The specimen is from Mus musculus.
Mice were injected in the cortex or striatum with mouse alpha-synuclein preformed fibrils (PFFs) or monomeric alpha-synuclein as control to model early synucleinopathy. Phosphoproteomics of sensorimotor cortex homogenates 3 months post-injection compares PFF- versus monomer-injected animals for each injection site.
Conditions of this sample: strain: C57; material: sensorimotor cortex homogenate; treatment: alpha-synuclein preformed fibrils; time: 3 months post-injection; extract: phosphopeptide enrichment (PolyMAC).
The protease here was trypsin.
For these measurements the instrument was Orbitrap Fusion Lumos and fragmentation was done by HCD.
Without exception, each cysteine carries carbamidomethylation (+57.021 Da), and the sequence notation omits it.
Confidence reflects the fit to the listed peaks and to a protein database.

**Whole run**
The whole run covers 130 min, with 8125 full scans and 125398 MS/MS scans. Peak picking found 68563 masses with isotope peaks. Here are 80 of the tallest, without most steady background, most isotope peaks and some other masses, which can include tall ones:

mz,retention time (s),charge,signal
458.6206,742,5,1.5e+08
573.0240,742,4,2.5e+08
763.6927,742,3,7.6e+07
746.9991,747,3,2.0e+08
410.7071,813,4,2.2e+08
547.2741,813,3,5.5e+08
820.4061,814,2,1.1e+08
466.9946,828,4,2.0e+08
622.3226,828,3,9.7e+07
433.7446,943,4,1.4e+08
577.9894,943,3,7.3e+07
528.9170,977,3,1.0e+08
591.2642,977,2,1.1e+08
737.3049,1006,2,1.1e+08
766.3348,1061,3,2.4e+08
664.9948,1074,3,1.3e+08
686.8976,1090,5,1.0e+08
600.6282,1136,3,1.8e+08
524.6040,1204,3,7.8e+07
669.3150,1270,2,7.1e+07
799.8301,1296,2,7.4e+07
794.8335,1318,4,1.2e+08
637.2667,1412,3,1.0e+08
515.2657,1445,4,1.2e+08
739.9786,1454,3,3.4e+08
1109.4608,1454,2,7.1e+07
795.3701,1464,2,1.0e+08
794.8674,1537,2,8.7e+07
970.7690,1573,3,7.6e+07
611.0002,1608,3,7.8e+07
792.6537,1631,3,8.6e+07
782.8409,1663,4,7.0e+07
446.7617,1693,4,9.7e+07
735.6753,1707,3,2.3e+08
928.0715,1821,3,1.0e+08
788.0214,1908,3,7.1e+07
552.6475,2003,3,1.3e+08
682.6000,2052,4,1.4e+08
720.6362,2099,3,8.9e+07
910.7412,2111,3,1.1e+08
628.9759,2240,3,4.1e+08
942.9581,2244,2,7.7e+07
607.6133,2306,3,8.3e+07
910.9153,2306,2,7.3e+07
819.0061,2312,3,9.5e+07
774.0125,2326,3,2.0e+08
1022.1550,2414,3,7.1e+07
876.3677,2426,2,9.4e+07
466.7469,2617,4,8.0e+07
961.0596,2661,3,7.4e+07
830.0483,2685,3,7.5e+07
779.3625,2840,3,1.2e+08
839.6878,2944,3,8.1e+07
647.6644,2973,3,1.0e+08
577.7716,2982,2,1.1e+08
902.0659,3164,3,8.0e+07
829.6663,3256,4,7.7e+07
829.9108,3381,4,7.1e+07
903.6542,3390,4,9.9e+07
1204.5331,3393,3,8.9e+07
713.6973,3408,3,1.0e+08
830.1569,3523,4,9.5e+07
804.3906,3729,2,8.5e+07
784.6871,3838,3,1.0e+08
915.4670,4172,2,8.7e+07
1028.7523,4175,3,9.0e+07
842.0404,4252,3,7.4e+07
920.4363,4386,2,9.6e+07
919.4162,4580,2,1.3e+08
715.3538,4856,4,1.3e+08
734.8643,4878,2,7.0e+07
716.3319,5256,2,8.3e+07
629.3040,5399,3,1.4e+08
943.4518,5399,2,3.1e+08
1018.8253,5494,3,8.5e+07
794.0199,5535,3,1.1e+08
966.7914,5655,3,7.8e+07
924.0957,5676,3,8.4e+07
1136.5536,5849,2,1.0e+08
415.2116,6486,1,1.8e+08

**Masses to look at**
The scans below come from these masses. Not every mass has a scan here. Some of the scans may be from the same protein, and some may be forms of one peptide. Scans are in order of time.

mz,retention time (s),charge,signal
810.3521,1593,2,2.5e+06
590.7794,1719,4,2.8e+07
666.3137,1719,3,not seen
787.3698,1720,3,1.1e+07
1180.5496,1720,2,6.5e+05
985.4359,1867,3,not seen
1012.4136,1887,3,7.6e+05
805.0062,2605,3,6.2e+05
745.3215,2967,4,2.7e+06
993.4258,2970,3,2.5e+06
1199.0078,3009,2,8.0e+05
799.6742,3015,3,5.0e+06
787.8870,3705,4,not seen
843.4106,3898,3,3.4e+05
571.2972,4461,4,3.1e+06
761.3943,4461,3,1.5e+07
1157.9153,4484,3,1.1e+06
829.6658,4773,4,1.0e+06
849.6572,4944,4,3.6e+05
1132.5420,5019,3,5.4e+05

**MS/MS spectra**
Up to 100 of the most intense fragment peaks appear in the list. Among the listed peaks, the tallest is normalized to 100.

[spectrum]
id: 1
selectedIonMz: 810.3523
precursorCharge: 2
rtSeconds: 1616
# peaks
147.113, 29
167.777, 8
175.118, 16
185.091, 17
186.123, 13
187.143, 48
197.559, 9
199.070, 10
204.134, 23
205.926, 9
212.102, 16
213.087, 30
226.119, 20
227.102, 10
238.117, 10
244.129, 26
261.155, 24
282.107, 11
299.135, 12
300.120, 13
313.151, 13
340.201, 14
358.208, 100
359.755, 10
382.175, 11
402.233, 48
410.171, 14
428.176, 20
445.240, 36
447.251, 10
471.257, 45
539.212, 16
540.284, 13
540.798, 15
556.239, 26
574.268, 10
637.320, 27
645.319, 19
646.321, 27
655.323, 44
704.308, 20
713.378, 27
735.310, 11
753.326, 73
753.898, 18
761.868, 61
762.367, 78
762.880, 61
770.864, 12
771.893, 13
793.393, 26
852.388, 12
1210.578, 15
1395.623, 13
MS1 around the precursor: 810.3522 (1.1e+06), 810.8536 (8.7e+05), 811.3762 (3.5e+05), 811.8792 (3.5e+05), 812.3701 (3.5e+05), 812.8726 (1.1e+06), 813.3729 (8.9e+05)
Ranked matches:
* KDSGSSS(ph)VFAESPGGK (confidence 0.35)
* KDS(ph)GSSSVFAESPGGK (confidence 0.20)
* KDSGSS(ph)SVFAESPGGK (confidence 0.15)
* KDSGS(ph)SSVFAESPGGK (confidence 0.10)
Explained peaks (best match): [(147.113, "y1+"), (186.123, "y2-H2O+"), (204.134, "y2+"), (212.102, "internal-PGG"), (226.119, "b2-H2O+"), (227.102, "b2-NH3+"), (244.129, "b2+"), (261.155, "y3+"), (299.135, "internal-SPGG"), (313.151, "b3-H2O+"), (358.208, "y4+"), (445.240, "y5+"), (645.319, "y7+")]

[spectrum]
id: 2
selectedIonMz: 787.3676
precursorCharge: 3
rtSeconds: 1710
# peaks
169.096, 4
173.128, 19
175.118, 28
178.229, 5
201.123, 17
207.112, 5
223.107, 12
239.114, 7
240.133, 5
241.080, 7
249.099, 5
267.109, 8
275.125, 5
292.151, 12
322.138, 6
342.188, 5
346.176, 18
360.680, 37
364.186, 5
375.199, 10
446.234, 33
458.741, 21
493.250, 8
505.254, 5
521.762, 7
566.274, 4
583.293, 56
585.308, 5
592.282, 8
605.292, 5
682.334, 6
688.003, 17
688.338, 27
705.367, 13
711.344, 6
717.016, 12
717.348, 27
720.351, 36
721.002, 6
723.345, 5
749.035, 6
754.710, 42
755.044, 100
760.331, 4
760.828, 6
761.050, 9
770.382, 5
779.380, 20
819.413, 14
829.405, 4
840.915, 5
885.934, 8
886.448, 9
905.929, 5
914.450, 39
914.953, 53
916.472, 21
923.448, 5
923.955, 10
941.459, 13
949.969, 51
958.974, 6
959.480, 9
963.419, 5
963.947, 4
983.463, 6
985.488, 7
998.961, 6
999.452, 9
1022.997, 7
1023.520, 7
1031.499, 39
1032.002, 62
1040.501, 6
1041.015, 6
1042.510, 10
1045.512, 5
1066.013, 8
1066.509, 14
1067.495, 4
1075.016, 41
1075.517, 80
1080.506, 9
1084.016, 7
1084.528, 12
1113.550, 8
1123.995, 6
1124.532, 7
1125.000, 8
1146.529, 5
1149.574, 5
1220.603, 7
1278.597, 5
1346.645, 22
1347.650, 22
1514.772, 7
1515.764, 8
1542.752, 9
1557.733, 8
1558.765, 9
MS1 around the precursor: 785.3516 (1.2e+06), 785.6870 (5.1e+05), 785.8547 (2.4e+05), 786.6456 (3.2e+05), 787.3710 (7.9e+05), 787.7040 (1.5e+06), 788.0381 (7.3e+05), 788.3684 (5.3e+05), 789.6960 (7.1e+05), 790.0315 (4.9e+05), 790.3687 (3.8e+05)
Ranked matches:
* LSYAGGRPPSYAGS(ph)PVHHAAER (confidence 0.99)
Explained peaks: [(173.128, "a2+"), (175.118, "y1+"), (201.123, "b2+"), (275.125, "internal-HH"), (292.151, "y5++"), (322.138, "internal-SYA"), (342.188, "internal-AGGR"), (346.176, "b3-H2O+"), (360.680, "y6++"), (364.186, "b3+"), (375.199, "y3+"), (446.234, "y4+"), (458.741, "y8++"), (493.250, "y9-H3PO4++"), (521.762, "y10-H3PO4++"), (583.293, "y5+"), (682.334, "y13-H3PO4++"), (688.338, "b7-NH3+"), (705.367, "b7+"), (720.351, "y6+"), (754.710, "precursor-H3PO4+++"), (755.044, "precursor-H3PO4+++ isotope"), (779.380, "y15-H3PO4++"), (819.413, "y7+"), (885.934, "y17-H3PO4++"), (914.450, "y18-H3PO4++"), (914.953, "y18-H3PO4++ isotope"), (916.472, "y8+"), (949.969, "y19-H3PO4++"), (985.488, "y9-H3PO4+"), (998.961, "y19++"), (1031.499, "y20-H3PO4++"), (1032.002, "y20-H3PO4++ isotope"), (1042.510, "y10-H3PO4+"), (1075.016, "y21-H3PO4++"), (1075.517, "y21-H3PO4++ isotope"), (1113.550, "y11-H3PO4+"), (1123.995, "y21++"), (1149.574, "b11+"), (1220.603, "b12+"), (1346.645, "b14-H3PO4+"), (1347.650, "b14-H3PO4+ isotope"), (1542.752, "b16-H3PO4+")]

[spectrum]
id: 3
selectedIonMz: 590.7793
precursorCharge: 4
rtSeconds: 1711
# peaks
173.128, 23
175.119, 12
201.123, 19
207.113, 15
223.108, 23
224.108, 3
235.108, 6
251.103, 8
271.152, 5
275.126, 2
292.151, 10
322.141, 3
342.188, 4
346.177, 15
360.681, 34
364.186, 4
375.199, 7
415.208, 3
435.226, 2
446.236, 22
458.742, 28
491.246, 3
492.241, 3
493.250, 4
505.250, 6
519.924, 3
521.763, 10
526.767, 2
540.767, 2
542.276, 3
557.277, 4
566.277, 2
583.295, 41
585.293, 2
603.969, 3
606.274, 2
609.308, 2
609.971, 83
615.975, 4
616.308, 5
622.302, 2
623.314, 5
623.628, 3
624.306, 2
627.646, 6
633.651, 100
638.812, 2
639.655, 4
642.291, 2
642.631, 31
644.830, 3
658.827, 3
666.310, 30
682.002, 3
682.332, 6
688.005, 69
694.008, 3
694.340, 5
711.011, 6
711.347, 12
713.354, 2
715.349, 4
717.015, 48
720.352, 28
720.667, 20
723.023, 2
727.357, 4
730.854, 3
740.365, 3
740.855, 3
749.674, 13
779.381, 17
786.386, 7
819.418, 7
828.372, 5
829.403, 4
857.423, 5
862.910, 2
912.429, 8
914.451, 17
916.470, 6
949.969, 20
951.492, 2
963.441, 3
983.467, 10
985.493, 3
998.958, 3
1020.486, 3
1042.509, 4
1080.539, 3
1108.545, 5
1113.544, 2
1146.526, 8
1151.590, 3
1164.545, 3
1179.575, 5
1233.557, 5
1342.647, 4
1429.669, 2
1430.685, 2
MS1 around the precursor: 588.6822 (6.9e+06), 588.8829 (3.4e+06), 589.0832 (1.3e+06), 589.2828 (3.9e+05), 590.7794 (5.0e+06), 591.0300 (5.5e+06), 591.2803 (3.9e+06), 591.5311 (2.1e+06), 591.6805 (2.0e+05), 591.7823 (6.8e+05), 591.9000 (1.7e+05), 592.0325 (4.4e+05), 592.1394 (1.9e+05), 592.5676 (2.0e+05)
The same neutral mass as scan 2, at another charge and at about the same time. Recurring here: scan 2's y5+, y5++, y6+, y6++, y7+, y8+, y8++ and y19++.
Ranked matches:
* LSYAGGRPPSYAGS(ph)PVHHAAER (confidence 0.99)
Explained peaks: [(173.128, "a2+"), (175.119, "y1+"), (201.123, "b2+"), (207.113, "internal-YA-CO"), (223.108, "internal-SY-CO"), (235.108, "internal-YA"), (251.103, "internal-SY"), (271.152, "internal-GGR"), (275.126, "internal-HH"), (292.151, "y5++"), (322.141, "internal-SYA"), (342.188, "internal-AGGR"), (346.177, "b3-H2O+"), (360.681, "y6++"), (364.186, "b3+"), (375.199, "y3+"), (435.226, "b4+"), (446.236, "y4+"), (458.742, "y8++"), (492.241, "b5+"), (493.250, "y9-H3PO4++"), (521.763, "y10-H3PO4++"), (557.277, "y11-H3PO4++"), (583.295, "y5+"), (606.274, "y11++"), (623.628, "y17+++"), (638.812, "y12-H3PO4++"), (642.631, "y18+++"), (666.310, "y19+++"), (682.332, "y13-H3PO4++"), (720.352, "y6+"), (720.667, "y20+++"), (730.854, "y14-H3PO4++"), (749.674, "y21+++"), (779.381, "y15-H3PO4++"), (819.418, "y7+"), (828.372, "y15++"), (857.423, "y16-H3PO4++"), (914.451, "y18-H3PO4++"), (916.470, "y8+"), (949.969, "y19-H3PO4++"), (963.441, "y18++"), (985.493, "y9-H3PO4+"), (998.958, "y19++"), (1042.509, "y10-H3PO4+"), (1113.544, "y11-H3PO4+")]

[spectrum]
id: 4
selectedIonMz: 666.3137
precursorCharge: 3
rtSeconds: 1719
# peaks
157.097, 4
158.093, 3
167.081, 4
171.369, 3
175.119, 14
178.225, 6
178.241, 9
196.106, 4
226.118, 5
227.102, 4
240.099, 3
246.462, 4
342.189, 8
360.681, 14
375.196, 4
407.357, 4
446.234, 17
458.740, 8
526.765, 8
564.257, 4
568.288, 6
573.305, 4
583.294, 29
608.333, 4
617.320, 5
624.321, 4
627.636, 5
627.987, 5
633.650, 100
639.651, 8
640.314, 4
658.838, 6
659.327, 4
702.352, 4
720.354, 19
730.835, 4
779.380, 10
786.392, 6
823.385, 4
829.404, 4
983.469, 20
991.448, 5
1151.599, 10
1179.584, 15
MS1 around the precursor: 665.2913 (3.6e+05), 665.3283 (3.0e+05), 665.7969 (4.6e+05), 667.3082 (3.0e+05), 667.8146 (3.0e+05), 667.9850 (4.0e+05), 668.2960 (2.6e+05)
Against scan 2, the neutral mass is about 363.16 Da lighter. The peaks in common include scan 2's y1+, y3+, y4+, y5+, y6+, y6++ and y8++.
Ranked matches:
* AGGRPPSYAGS(ph)PVHHAAER (confidence 0.90)
Explained peaks: [(158.093, "a3+"), (175.119, "y1+"), (342.189, "b4+"), (360.681, "y6++"), (375.196, "y3+"), (446.234, "y4+"), (458.740, "y8++"), (583.294, "y5+"), (633.650, "precursor-H3PO4+++"), (702.352, "y6-H2O+"), (720.354, "y6+"), (779.380, "y15-H3PO4++"), (786.392, "b8+"), (983.469, "b11-H3PO4+"), (1179.584, "b13-H3PO4+")]

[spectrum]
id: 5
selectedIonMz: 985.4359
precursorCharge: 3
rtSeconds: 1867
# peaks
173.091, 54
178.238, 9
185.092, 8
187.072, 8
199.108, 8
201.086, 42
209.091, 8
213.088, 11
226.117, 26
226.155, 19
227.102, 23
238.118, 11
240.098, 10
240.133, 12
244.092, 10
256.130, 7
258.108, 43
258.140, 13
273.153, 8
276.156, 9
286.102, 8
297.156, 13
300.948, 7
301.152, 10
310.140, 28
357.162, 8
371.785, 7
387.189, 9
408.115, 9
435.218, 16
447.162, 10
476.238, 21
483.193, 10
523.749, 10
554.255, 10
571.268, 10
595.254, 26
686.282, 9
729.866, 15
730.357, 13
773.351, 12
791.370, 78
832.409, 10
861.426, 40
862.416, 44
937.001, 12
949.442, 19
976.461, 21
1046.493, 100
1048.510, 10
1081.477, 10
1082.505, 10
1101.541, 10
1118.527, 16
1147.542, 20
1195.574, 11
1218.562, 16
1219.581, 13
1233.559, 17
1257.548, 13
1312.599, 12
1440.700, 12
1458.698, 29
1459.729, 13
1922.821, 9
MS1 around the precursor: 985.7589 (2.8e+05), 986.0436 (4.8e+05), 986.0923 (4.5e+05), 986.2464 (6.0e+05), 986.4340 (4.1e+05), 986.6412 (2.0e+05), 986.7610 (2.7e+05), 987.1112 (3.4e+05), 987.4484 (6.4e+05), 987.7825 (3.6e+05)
Ranked matches:
* GSEPET(ph)PSEKVEGSNGAATPSAPVCGSGSK (confidence 0.50)
* GSEPETPSEKVEGS(ph)NGAATPSAPVCGSGSK (confidence 0.25)
* GSEPETPS(ph)EKVEGSNGAATPSAPVCGSGSK (confidence 0.10)
* GS(ph)EPETPSEKVEGSNGAATPSAPVCGSGSK (confidence 0.05)
Explained peaks (best match): [(238.118, "internal-PSA-H2O"), (256.130, "internal-PSA"), (273.153, "y3-H2O+"), (301.152, "internal-GAAT"), (387.189, "y8-H2O++"), (408.115, "internal-PET(ph)"), (435.218, "y5+"), (523.749, "y11++"), (595.254, "y6+"), (773.351, "y8-H2O+"), (791.370, "y8+"), (862.416, "y9+"), (949.442, "y10+"), (1046.493, "y11+"), (1147.542, "y12+"), (1218.562, "y13+")]

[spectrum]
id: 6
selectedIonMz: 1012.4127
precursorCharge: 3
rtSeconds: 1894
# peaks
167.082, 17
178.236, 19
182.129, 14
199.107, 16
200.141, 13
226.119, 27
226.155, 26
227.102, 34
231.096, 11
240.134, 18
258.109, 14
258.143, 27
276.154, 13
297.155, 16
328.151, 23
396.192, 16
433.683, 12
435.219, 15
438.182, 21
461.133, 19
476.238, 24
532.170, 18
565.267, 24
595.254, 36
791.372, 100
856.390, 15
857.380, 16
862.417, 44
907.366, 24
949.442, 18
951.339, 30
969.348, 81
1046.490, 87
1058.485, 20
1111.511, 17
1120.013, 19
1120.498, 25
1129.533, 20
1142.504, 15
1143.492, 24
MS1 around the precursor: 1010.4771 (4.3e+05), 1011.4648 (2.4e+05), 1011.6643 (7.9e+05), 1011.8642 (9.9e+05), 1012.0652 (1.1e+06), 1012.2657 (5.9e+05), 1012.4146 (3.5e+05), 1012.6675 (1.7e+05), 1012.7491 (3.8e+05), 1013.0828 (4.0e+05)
Ranked matches:
* GSEPET(ph)PSEKVEGSNGAAT(ph)PSAPVCGSGSK isolated at M+1 (confidence 0.50)
* GS(ph)EPETPSEKVEGSNGAAT(ph)PSAPVCGSGSK isolated at M+1 (confidence 0.15)
* GSEPETPS(ph)EKVEGSNGAAT(ph)PSAPVCGSGSK isolated at M+1 (confidence 0.10)
* GSEPETPSEKVEGS(ph)NGAAT(ph)PSAPVCGSGSK isolated at M+1 (confidence 0.05)
Explained peaks (best match): [(396.192, "y8++"), (435.219, "y5+"), (565.267, "y12-H3PO4++"), (595.254, "y6+"), (791.372, "y8+"), (862.417, "y9+"), (907.366, "y19++"), (949.442, "y10+"), (1046.490, "y11+"), (1120.498, "y23-NH3++"), (1129.533, "y12-H3PO4+")]

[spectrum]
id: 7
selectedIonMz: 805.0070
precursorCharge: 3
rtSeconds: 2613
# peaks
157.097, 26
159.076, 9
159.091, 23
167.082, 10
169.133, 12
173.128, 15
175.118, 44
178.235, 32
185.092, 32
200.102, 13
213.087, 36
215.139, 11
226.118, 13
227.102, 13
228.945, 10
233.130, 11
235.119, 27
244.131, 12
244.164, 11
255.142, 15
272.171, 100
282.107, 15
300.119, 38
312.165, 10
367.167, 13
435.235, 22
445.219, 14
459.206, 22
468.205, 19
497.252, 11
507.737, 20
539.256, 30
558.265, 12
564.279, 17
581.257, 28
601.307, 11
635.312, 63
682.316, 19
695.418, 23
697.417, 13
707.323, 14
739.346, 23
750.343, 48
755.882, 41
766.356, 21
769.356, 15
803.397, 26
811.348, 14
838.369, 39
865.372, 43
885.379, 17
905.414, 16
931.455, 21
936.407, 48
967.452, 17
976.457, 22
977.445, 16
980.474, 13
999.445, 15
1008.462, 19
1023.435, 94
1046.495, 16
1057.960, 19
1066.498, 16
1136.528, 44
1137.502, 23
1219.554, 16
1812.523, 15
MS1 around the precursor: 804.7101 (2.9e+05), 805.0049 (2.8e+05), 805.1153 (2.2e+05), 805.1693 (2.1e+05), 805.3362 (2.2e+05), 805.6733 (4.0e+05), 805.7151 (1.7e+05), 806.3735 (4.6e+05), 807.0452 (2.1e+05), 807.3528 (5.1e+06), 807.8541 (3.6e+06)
Ranked matches:
* SPDPERSS(ph)PPM(ox)LSADDAEYPR (confidence 0.95)
Explained peaks: [(157.097, "a2+"), (159.076, "internal-SA"), (167.082, "b2-H2O+"), (175.118, "y1+"), (185.092, "b2+"), (213.087, "internal-PD"), (227.102, "internal-PE"), (255.142, "y2-NH3+"), (272.171, "y2+"), (282.107, "b3-H2O+"), (300.119, "b3+"), (367.167, "y6-NH3++"), (435.235, "y3+"), (564.279, "y4+"), (635.312, "y5+"), (682.316, "b6+"), (739.346, "y13++"), (750.343, "y6+"), (769.356, "b7+"), (838.369, "b8-H3PO4+"), (865.372, "y7+"), (936.407, "y8+"), (1008.462, "y18-H3PO4++"), (1023.435, "y9+"), (1136.528, "y10+"), (1219.554, "y11-CH4SO+")]

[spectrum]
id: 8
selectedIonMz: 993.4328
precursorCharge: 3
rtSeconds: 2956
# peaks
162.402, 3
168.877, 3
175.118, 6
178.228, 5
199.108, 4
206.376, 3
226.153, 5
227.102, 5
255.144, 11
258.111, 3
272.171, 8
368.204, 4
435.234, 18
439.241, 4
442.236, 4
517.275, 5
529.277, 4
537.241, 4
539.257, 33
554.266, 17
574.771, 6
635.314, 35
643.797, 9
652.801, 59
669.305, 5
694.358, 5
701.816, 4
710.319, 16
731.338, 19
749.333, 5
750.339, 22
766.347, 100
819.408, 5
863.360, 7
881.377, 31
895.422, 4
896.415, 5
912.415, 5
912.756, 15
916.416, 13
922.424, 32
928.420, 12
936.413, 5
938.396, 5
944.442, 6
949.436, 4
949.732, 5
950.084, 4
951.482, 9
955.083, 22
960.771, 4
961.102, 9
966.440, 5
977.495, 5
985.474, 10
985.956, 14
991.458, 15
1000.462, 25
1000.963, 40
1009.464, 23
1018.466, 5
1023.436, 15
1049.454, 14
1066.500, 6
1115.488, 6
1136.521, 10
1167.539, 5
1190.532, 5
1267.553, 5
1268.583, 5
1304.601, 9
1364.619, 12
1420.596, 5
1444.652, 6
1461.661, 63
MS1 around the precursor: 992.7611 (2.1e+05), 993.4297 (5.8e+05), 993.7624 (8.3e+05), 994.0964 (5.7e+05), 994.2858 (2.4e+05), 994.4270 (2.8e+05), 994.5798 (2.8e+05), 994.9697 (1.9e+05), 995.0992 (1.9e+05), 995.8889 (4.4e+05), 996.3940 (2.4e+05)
Ranked matches:
* DPGGRGEPDPERSS(ph)PPMLSADDAEYPR (confidence 0.85)
* DPGGRGEPDPERS(ph)SPPMLSADDAEYPR (confidence 0.05)
Explained peaks (best match): [(175.118, "y1+"), (199.108, "internal-EP-CO"), (227.102, "internal-EP"), (255.144, "y2-NH3+"), (272.171, "y2+"), (368.204, "internal-PGGR"), (435.234, "y3+"), (554.266, "internal-PGGRGE"), (635.314, "y5+"), (710.319, "b14-H3PO4++"), (731.338, "y13++"), (750.339, "y6+"), (766.347, "b8+"), (863.360, "b9-H2O+"), (881.377, "b9+"), (936.413, "y8+"), (955.083, "y26+++"), (960.771, "precursor-H3PO4+++"), (961.102, "precursor-H3PO4+++ isotope"), (1000.462, "y18-H3PO4++"), (1000.963, "y18-H3PO4++ isotope"), (1023.436, "y9+"), (1049.454, "y18++"), (1136.521, "y10+"), (1267.553, "y11+"), (1364.619, "y12+"), (1444.652, "y13-NH3+"), (1461.661, "y13+")]

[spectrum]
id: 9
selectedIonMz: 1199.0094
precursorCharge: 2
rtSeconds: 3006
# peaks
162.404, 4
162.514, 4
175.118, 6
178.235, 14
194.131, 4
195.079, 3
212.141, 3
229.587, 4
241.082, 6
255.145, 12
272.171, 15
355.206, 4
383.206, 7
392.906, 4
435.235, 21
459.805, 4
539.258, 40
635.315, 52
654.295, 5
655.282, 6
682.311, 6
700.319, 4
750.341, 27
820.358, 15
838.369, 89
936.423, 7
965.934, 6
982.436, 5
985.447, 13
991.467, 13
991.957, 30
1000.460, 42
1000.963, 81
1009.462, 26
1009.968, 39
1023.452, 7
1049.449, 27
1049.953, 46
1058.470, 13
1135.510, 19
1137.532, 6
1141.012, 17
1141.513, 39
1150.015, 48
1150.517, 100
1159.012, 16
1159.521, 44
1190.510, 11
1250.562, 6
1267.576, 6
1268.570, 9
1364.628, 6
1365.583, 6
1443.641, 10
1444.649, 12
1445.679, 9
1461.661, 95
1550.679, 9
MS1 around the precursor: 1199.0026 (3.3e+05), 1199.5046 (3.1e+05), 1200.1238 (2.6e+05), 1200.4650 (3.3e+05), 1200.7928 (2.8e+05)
Compared with scan 7, the neutral mass is about 15.99 Da lighter. Recurring here: that scan's b6+, y1+, y2+, y3+, y5+, y6+, y8+ and y9+.
Ranked matches:
* SPDPERSS(ph)PPMLSADDAEYPR (confidence 0.95)
Explained peaks: [(175.118, "y1+"), (255.145, "y2-NH3+"), (272.171, "y2+"), (383.206, "internal-PER"), (435.235, "y3+"), (635.315, "y5+"), (682.311, "b6+"), (750.341, "y6+"), (838.369, "b8-H3PO4+"), (936.423, "y8+"), (1000.460, "y18-H3PO4++"), (1000.963, "y18-H3PO4++ isotope"), (1023.452, "y9+"), (1049.449, "y18++"), (1049.953, "y18++ isotope"), (1150.015, "precursor-H3PO4++"), (1150.517, "precursor-H3PO4++ isotope"), (1190.510, "precursor-NH3++"), (1267.576, "y11+"), (1364.628, "y12+"), (1443.641, "y13-H2O+"), (1444.649, "y13-NH3+"), (1461.661, "y13+")]

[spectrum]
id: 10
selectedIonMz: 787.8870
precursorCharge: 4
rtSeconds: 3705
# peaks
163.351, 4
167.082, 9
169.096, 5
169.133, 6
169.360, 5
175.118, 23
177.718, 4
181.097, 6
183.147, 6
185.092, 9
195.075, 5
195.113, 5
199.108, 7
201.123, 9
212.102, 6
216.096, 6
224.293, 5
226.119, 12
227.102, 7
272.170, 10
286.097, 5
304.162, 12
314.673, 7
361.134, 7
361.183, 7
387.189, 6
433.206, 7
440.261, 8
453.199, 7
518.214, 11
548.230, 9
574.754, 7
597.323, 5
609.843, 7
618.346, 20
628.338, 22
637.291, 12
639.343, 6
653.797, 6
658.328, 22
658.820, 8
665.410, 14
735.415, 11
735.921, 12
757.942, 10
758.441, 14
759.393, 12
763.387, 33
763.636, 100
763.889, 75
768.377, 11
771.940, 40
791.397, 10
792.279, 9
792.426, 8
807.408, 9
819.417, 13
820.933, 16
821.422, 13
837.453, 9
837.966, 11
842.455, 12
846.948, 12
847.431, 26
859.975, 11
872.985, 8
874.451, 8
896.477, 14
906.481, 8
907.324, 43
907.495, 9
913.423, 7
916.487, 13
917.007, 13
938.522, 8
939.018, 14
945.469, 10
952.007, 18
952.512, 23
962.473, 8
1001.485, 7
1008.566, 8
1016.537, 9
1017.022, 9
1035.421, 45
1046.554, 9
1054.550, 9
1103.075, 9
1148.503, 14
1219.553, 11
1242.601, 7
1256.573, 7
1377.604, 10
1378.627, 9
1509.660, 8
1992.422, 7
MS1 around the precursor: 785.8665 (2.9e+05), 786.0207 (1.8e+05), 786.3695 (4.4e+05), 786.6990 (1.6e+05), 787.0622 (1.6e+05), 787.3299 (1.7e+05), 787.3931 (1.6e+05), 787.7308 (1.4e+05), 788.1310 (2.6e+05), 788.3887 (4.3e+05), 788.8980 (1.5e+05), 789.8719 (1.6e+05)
Ranked matches:
* RAVS(ph)EVVRPASTPPIMASAIKDEDDEER (confidence 0.80)
* RAVSEVVRPAST(ph)PPIMASAIKDEDDEER (confidence 0.10)
Explained peaks (best match): [(175.118, "y1+"), (304.162, "y2+"), (433.206, "y3+"), (440.261, "b8-H3PO4++"), (518.214, "y8++"), (548.230, "y4+"), (574.754, "y9++"), (618.346, "b12-H3PO4++"), (653.797, "y11++"), (658.328, "b12-H2O++"), (658.820, "b12-NH3++"), (763.387, "precursor-H3PO4++++"), (763.636, "precursor-H3PO4++++ isotope"), (763.889, "precursor-H3PO4++++ 2nd isotope"), (771.940, "b15-H3PO4++"), (820.933, "b15++"), (837.453, "b16-H3PO4++"), (872.985, "b17-H3PO4++"), (907.324, "y7+"), (916.487, "b18-H3PO4++"), (952.007, "b19-H3PO4++"), (952.512, "b19-H3PO4++ isotope"), (1008.566, "b20-H3PO4++"), (1035.421, "y8+"), (1148.503, "y9+"), (1219.553, "y10+"), (1377.604, "y12+")]

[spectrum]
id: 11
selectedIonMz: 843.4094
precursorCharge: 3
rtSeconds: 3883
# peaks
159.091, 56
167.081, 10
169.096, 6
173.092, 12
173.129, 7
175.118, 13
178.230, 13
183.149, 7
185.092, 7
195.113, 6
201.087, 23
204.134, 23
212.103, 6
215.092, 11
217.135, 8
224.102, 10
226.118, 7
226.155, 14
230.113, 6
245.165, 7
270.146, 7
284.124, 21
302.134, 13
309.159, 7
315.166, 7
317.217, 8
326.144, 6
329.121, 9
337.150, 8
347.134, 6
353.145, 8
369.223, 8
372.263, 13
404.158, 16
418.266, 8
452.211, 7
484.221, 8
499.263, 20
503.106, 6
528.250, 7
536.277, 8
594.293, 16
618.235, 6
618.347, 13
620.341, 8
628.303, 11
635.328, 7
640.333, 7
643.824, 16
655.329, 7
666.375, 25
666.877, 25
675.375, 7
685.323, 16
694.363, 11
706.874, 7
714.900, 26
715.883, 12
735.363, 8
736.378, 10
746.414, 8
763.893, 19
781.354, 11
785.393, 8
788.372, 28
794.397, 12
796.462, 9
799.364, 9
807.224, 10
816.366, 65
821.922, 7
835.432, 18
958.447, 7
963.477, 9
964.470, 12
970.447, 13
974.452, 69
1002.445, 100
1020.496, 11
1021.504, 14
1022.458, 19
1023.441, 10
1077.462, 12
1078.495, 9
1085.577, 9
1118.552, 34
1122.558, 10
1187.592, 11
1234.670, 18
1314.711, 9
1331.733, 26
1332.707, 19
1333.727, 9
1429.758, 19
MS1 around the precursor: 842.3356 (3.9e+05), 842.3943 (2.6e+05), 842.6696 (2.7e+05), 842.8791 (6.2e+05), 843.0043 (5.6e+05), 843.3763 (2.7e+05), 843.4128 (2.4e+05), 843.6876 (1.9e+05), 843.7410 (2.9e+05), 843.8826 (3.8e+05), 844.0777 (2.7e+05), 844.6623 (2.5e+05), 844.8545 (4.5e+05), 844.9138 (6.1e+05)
Ranked matches:
* RQVDEGMWPPPNNLLNQS(ph)PKK (confidence 0.99)
Explained peaks: [(159.091, "immonium W"), (326.144, "internal-PNN"), (372.263, "y3+"), (499.263, "b4+"), (628.303, "b5+"), (666.375, "y12-H3PO4++"), (666.877, "y12-H3PO4++ isotope"), (685.323, "b6+"), (714.900, "y13-H3PO4++"), (763.893, "y13++"), (781.354, "y6+"), (788.372, "a7+"), (796.462, "y7-H3PO4+"), (816.366, "b7+"), (974.452, "a8+"), (1002.445, "b8+"), (1234.670, "y11-H3PO4+"), (1331.733, "y12-H3PO4+")]

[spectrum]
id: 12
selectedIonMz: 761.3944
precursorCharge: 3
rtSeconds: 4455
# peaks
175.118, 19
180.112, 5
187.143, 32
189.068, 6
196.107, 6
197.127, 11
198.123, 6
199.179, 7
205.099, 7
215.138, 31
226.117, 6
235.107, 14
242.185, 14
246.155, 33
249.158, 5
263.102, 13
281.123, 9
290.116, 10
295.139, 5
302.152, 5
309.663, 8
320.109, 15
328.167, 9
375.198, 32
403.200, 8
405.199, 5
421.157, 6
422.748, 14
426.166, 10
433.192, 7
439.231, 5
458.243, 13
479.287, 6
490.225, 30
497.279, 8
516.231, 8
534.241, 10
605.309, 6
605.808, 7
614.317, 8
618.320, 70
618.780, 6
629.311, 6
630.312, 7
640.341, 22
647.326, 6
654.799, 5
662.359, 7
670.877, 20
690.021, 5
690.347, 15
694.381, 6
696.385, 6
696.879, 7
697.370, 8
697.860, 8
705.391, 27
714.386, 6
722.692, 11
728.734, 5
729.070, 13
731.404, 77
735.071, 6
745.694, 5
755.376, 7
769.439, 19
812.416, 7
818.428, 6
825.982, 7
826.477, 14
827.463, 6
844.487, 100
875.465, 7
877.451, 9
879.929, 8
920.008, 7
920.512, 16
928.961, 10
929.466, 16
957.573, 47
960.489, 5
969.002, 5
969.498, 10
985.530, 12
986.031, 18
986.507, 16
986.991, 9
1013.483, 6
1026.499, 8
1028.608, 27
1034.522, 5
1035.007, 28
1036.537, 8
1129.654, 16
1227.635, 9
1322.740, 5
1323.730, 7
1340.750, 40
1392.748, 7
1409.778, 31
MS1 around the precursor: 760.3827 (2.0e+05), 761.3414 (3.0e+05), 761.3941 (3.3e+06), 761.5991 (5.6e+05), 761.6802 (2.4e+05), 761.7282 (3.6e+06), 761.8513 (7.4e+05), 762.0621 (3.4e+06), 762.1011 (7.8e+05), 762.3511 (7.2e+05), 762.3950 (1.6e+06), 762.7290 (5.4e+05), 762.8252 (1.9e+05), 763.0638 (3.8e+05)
Ranked matches:
* LTMGMLKS(ph)PNTAILIKDEAR (confidence 0.99)
Explained peaks: [(175.118, "y1+"), (187.143, "a2+"), (189.068, "internal-MG"), (197.127, "b2-H2O+"), (215.138, "b2+"), (242.185, "internal-LK"), (246.155, "y2+"), (290.116, "internal-TMG"), (302.152, "internal-GML"), (309.663, "y5++"), (320.109, "internal-MGM"), (328.167, "b3-H2O+"), (375.198, "y3+"), (403.200, "b4+"), (421.157, "internal-TMGM"), (422.748, "y7++"), (433.192, "internal-MGML"), (479.287, "y8++"), (490.225, "y4+"), (516.231, "b5-H2O+"), (534.241, "b5+"), (614.317, "b12-H3PO4++"), (618.320, "y5+"), (618.780, "b11-H2O++"), (629.311, "b6-H2O+"), (647.326, "b6+"), (662.359, "y12-NH3++"), (670.877, "y12++"), (705.391, "y13-H3PO4++"), (728.734, "precursor-H3PO4+++"), (731.404, "y6+"), (769.439, "y14-H3PO4++"), (818.428, "y14++"), (825.982, "y15-H3PO4++"), (826.477, "y7-H2O+"), (827.463, "y7-NH3+"), (844.487, "y7+"), (920.008, "y17-H3PO4++"), (920.512, "y17-H3PO4++ isotope"), (957.573, "y8+"), (960.489, "y17-NH3++"), (969.002, "y17++"), (969.498, "y17++ isotope"), (985.530, "y18-H3PO4++"), (986.031, "y18-H3PO4++ isotope"), (1028.608, "y9+"), (1034.522, "y18++"), (1129.654, "y10+"), (1322.740, "y12-H2O+"), (1323.730, "y12-NH3+"), (1340.750, "y12+"), (1409.778, "y13-H3PO4+")]

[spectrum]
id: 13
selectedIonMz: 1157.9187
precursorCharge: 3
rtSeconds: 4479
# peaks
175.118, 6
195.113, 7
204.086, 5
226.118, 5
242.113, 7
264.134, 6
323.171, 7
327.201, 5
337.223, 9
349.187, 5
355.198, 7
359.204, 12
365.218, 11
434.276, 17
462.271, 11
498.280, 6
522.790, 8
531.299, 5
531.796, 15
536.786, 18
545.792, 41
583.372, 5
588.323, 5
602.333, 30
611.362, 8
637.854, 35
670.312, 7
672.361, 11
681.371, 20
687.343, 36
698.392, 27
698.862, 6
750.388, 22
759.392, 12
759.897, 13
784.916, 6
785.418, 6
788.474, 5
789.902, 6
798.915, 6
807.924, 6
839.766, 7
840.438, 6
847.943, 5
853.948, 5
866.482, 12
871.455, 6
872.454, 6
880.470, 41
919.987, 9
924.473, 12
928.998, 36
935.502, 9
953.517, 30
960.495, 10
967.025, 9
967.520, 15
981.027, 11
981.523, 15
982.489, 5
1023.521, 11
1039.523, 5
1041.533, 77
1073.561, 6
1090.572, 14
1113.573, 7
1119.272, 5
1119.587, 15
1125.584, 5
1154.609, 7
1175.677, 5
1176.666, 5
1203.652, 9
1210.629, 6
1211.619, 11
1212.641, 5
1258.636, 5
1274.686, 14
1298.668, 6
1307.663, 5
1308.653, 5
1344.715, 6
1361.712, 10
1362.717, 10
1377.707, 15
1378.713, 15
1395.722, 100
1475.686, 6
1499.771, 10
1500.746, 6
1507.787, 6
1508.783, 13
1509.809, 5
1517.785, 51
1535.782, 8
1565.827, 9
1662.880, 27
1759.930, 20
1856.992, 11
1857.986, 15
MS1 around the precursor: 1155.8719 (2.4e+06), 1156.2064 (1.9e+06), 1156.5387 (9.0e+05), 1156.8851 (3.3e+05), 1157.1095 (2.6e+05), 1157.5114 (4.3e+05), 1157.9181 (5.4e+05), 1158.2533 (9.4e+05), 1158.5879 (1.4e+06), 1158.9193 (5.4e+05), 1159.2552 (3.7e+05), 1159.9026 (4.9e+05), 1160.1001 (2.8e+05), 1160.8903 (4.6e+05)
Ranked matches:
* RLNNLSPASHLASSS(ph)PPPGLPSGLPSGLPSGSPSR (confidence 0.50)
* RLNNLSPASHLAS(ph)SSPPPGLPSGLPSGLPSGSPSR (confidence 0.35)
* RLNNLSPASHLASS(ph)SPPPGLPSGLPSGLPSGSPSR (confidence 0.10)
Explained peaks (best match): [(175.118, "y1+"), (195.113, "internal-PP"), (242.113, "internal-PSG"), (349.187, "internal-PPPG"), (355.198, "internal-GLPS"), (359.204, "y3+"), (365.218, "internal-PPGL"), (462.271, "internal-PPPGL"), (498.280, "b4+"), (536.786, "b10-H2O++"), (545.792, "b10++"), (602.333, "b11++"), (611.362, "b5+"), (637.854, "b12++"), (670.312, "y7-NH3+"), (672.361, "b13-H2O++"), (681.371, "b13++"), (687.343, "y7+"), (698.392, "b6+"), (759.392, "b15-H3PO4++"), (759.897, "b15-H3PO4++ isotope"), (807.924, "b16-H3PO4++"), (866.482, "b8+"), (871.455, "y19-H2O++"), (880.470, "y19++"), (919.987, "y20-H2O++"), (928.998, "y20++"), (935.502, "b9-H2O+"), (953.517, "b9+"), (1023.521, "y11-H2O+"), (1041.533, "y11+"), (1073.561, "b10-NH3+"), (1090.572, "b10+"), (1154.609, "y12+"), (1203.652, "b11+"), (1274.686, "b12+"), (1298.668, "y14+"), (1344.715, "b13-NH3+"), (1361.712, "b13+"), (1362.717, "b13+ isotope"), (1377.707, "y15-H2O+"), (1378.713, "y15-NH3+"), (1395.722, "y15+"), (1517.785, "b15-H3PO4+"), (1565.827, "y17+"), (1662.880, "y18+"), (1759.930, "y19+"), (1856.992, "y20+"), (1857.986, "y20+ isotope")]

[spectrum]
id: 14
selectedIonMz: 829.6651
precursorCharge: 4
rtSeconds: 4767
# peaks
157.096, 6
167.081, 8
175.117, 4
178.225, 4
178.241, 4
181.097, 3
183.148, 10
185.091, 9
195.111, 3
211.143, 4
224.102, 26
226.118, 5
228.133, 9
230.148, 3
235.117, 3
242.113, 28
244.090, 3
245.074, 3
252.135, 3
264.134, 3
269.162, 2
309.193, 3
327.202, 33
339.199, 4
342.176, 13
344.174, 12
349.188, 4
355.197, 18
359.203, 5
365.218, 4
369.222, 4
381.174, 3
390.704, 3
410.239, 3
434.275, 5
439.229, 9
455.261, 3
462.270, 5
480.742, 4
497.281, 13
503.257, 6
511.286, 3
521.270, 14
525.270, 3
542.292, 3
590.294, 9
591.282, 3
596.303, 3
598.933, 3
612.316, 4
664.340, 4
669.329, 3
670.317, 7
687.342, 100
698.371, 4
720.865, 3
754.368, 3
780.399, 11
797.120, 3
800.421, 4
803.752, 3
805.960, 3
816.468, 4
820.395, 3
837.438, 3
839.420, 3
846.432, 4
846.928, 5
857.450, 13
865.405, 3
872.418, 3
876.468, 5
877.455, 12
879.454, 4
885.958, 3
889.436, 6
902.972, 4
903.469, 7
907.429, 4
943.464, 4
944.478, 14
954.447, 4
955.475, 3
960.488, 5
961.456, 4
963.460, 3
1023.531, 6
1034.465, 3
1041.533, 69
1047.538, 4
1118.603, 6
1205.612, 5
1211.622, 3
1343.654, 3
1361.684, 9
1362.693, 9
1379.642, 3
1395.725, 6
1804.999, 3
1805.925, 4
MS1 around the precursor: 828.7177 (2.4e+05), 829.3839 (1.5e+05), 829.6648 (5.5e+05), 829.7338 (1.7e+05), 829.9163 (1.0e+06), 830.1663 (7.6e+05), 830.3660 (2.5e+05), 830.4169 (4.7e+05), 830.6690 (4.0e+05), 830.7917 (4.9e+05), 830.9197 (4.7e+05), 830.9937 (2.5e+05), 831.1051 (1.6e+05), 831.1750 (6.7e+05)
Ranked matches:
* LNNLSPASHLASSS(ph)PPPGLPSGLPSGLPSGSPSR (confidence 0.75)
* LNNLSPASHLASS(ph)SPPPGLPSGLPSGLPSGSPSR (confidence 0.20)
Explained peaks (best match): [(157.096, "internal-SP-CO"), (167.081, "internal-SP-H2O"), (175.117, "y1+"), (183.148, "internal-LP-CO"), (185.091, "internal-SP"), (195.111, "internal-PP"), (211.143, "internal-LP"), (224.102, "internal-PSG-H2O"), (228.133, "b2+"), (242.113, "internal-PSG"), (252.135, "y5++"), (342.176, "b3+"), (344.174, "y7++"), (349.188, "internal-PPPG"), (355.197, "internal-GLPS"), (359.203, "y3+"), (365.218, "internal-PPGL"), (455.261, "b4+"), (462.270, "internal-PPPGL"), (503.257, "y5+"), (521.270, "y11++"), (525.270, "b5-NH3+"), (542.292, "b5+"), (590.294, "y6+"), (669.329, "y7-H2O+"), (670.317, "y7-NH3+"), (687.342, "y7+"), (698.371, "y15++"), (780.399, "b8-NH3+"), (800.421, "y8+"), (839.420, "y9-H2O+"), (857.450, "y9+"), (944.478, "y10+"), (954.447, "y30+++"), (960.488, "b20-H3PO4++"), (1023.531, "y11-H2O+"), (1041.533, "y11+"), (1047.538, "b10+"), (1118.603, "b11+"), (1205.612, "b12+"), (1211.622, "y13+"), (1361.684, "b14-H3PO4+"), (1362.693, "b14-H3PO4+ isotope"), (1395.725, "y15+")]

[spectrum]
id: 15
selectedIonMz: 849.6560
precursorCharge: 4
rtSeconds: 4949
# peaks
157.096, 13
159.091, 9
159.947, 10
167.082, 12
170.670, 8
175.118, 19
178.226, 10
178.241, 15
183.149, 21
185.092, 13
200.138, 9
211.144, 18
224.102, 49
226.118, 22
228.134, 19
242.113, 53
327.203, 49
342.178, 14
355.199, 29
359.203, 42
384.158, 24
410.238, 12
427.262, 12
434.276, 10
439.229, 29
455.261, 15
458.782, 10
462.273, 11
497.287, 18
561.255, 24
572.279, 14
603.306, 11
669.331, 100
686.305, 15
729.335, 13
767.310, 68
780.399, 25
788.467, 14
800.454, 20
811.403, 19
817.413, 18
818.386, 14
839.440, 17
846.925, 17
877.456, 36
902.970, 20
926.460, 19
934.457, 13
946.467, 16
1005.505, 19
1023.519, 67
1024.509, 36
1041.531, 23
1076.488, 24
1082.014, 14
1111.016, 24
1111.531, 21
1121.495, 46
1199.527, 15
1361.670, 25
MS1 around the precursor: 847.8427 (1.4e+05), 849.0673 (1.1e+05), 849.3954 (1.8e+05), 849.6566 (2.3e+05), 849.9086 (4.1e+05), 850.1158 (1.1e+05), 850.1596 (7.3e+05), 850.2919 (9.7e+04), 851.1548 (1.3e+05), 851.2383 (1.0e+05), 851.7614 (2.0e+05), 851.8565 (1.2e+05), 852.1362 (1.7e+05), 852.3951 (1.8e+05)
Ranked matches:
* LNNLS(ph)PASHLASSSPPPGLPSGLPSGLPSGS(ph)PSR (confidence 0.20)
* LNNLSPASHLASSS(ph)PPPGLPSGLPSGLPSGS(ph)PSR (confidence 0.15)
* LNNLSPASHLASSSPPPGLPS(ph)GLPSGLPSGS(ph)PSR (confidence 0.10)
* LNNLSPAS(ph)HLASSSPPPGLPSGLPSGLPSGS(ph)PSR (confidence 0.10)
Explained peaks (best match): [(175.118, "y1+"), (200.138, "a2+"), (224.102, "internal-PSG-H2O"), (228.134, "b2+"), (242.113, "internal-PSG"), (342.178, "b3+"), (355.199, "internal-GLPS"), (359.203, "y3+"), (384.158, "y7++"), (455.261, "b4+"), (462.273, "internal-PPPGL"), (561.255, "y11++"), (572.279, "y6-H3PO4+"), (669.331, "y7-H3PO4+"), (729.335, "y15-H2O++"), (767.310, "y7+"), (818.386, "b16-H2O++"), (839.440, "y9-H3PO4+"), (926.460, "y10-H3PO4+"), (1023.519, "y11-H3PO4+"), (1121.495, "y11+"), (1361.670, "b14-H3PO4+")]

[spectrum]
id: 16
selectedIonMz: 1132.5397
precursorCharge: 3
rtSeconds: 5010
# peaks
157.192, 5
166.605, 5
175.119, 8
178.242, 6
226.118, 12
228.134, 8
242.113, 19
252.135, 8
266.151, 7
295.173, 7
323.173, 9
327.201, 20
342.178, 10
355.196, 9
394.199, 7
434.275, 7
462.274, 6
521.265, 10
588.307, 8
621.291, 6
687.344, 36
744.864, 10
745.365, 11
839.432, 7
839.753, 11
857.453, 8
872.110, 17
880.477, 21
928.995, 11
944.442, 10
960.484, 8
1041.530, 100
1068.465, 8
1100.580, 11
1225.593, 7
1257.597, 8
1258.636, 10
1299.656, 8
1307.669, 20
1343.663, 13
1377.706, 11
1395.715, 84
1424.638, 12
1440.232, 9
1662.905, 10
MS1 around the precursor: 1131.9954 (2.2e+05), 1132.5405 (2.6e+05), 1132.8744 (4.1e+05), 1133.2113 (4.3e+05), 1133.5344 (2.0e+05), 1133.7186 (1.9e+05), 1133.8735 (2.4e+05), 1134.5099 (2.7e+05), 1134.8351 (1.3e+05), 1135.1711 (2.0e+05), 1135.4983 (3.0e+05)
Ranked matches:
* LNNLS(ph)PASHLASSS(ph)PPPGLPSGLPSGLPSGSPSR (confidence 0.55)
* LNNLS(ph)PASHLAS(ph)SSPPPGLPSGLPSGLPSGSPSR (confidence 0.15)
* LNNLS(ph)PASHLASS(ph)SPPPGLPSGLPSGLPSGSPSR (confidence 0.10)
* LNNLSPAS(ph)HLASSS(ph)PPPGLPSGLPSGLPSGSPSR (confidence 0.05)
Explained peaks (best match): [(175.119, "y1+"), (228.134, "b2+"), (242.113, "internal-PSG"), (252.135, "y5++"), (342.178, "b3+"), (355.196, "internal-GLPS"), (462.274, "internal-PPPGL"), (521.265, "y11++"), (687.344, "y7+"), (839.432, "y9-H2O+"), (857.453, "y9+"), (880.477, "y19++"), (928.995, "y20++"), (1041.530, "y11+"), (1100.580, "b11-H3PO4+"), (1377.706, "y15-H2O+"), (1395.715, "y15+"), (1662.905, "y18+")]

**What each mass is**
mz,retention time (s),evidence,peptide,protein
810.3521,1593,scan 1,KDSGSSS(ph)VFAESPGGK (site uncertain),Srcin1
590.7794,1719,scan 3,LSYAGGRPPSYAGS(ph)PVHHAAER,Srcin1
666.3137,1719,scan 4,AGGRPPSYAGS(ph)PVHHAAER,Srcin1
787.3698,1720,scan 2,LSYAGGRPPSYAGS(ph)PVHHAAER,Srcin1
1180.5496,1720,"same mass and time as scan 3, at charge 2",LSYAGGRPPSYAGS(ph)PVHHAAER,Srcin1
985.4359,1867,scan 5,GSEPET(ph)PSEKVEGSNGAATPSAPVCGSGSK (site uncertain),Srcin1
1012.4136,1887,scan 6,GSEPET(ph)PSEKVEGSNGAAT(ph)PSAPVCGSGSK isolated at M+1 (site uncertain),Srcin1
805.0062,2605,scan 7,SPDPERSS(ph)PPM(ox)LSADDAEYPR,a variant or close relative of Srcin1
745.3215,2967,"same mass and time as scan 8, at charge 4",DPGGRGEPDPERSS(ph)PPMLSADDAEYPR (site uncertain),Srcin1
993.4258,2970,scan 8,DPGGRGEPDPERSS(ph)PPMLSADDAEYPR (site uncertain),Srcin1
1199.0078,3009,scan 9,SPDPERSS(ph)PPMLSADDAEYPR,a variant or close relative of Srcin1
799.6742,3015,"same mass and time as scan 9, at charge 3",SPDPERSS(ph)PPMLSADDAEYPR,a variant or close relative of Srcin1
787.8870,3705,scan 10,RAVS(ph)EVVRPASTPPIMASAIKDEDDEER (site uncertain),Srcin1
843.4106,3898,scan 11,RQVDEGMWPPPNNLLNQS(ph)PKK,Srcin1
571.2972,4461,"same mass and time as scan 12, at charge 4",LTMGMLKS(ph)PNTAILIKDEAR,Srcin1
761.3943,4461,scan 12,LTMGMLKS(ph)PNTAILIKDEAR,Srcin1
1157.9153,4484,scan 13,RLNNLSPASHLASSS(ph)PPPGLPSGLPSGLPSGSPSR (site uncertain),Srcin1
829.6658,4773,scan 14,LNNLSPASHLASSS(ph)PPPGLPSGLPSGLPSGSPSR (site uncertain),Srcin1
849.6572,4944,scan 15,LNNLS(ph)PASHLASSSPPPGLPSGLPSGLPSGS(ph)PSR (only a guess),"Srcin1, if the peptide is right"
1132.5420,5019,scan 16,LNNLS(ph)PASHLASSS(ph)PPPGLPSGLPSGLPSGSPSR (site uncertain),Srcin1

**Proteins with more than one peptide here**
- Scans 1, 2, 3, 4, 5, 6, 7, 8, 9, 10, 11, 12, 13, 14 and 16: 11 peptides of SRC kinase signaling inhibitor 1 (Srcin1, Q9QWI6) or of its close relatives. Scan 15 may belong here too.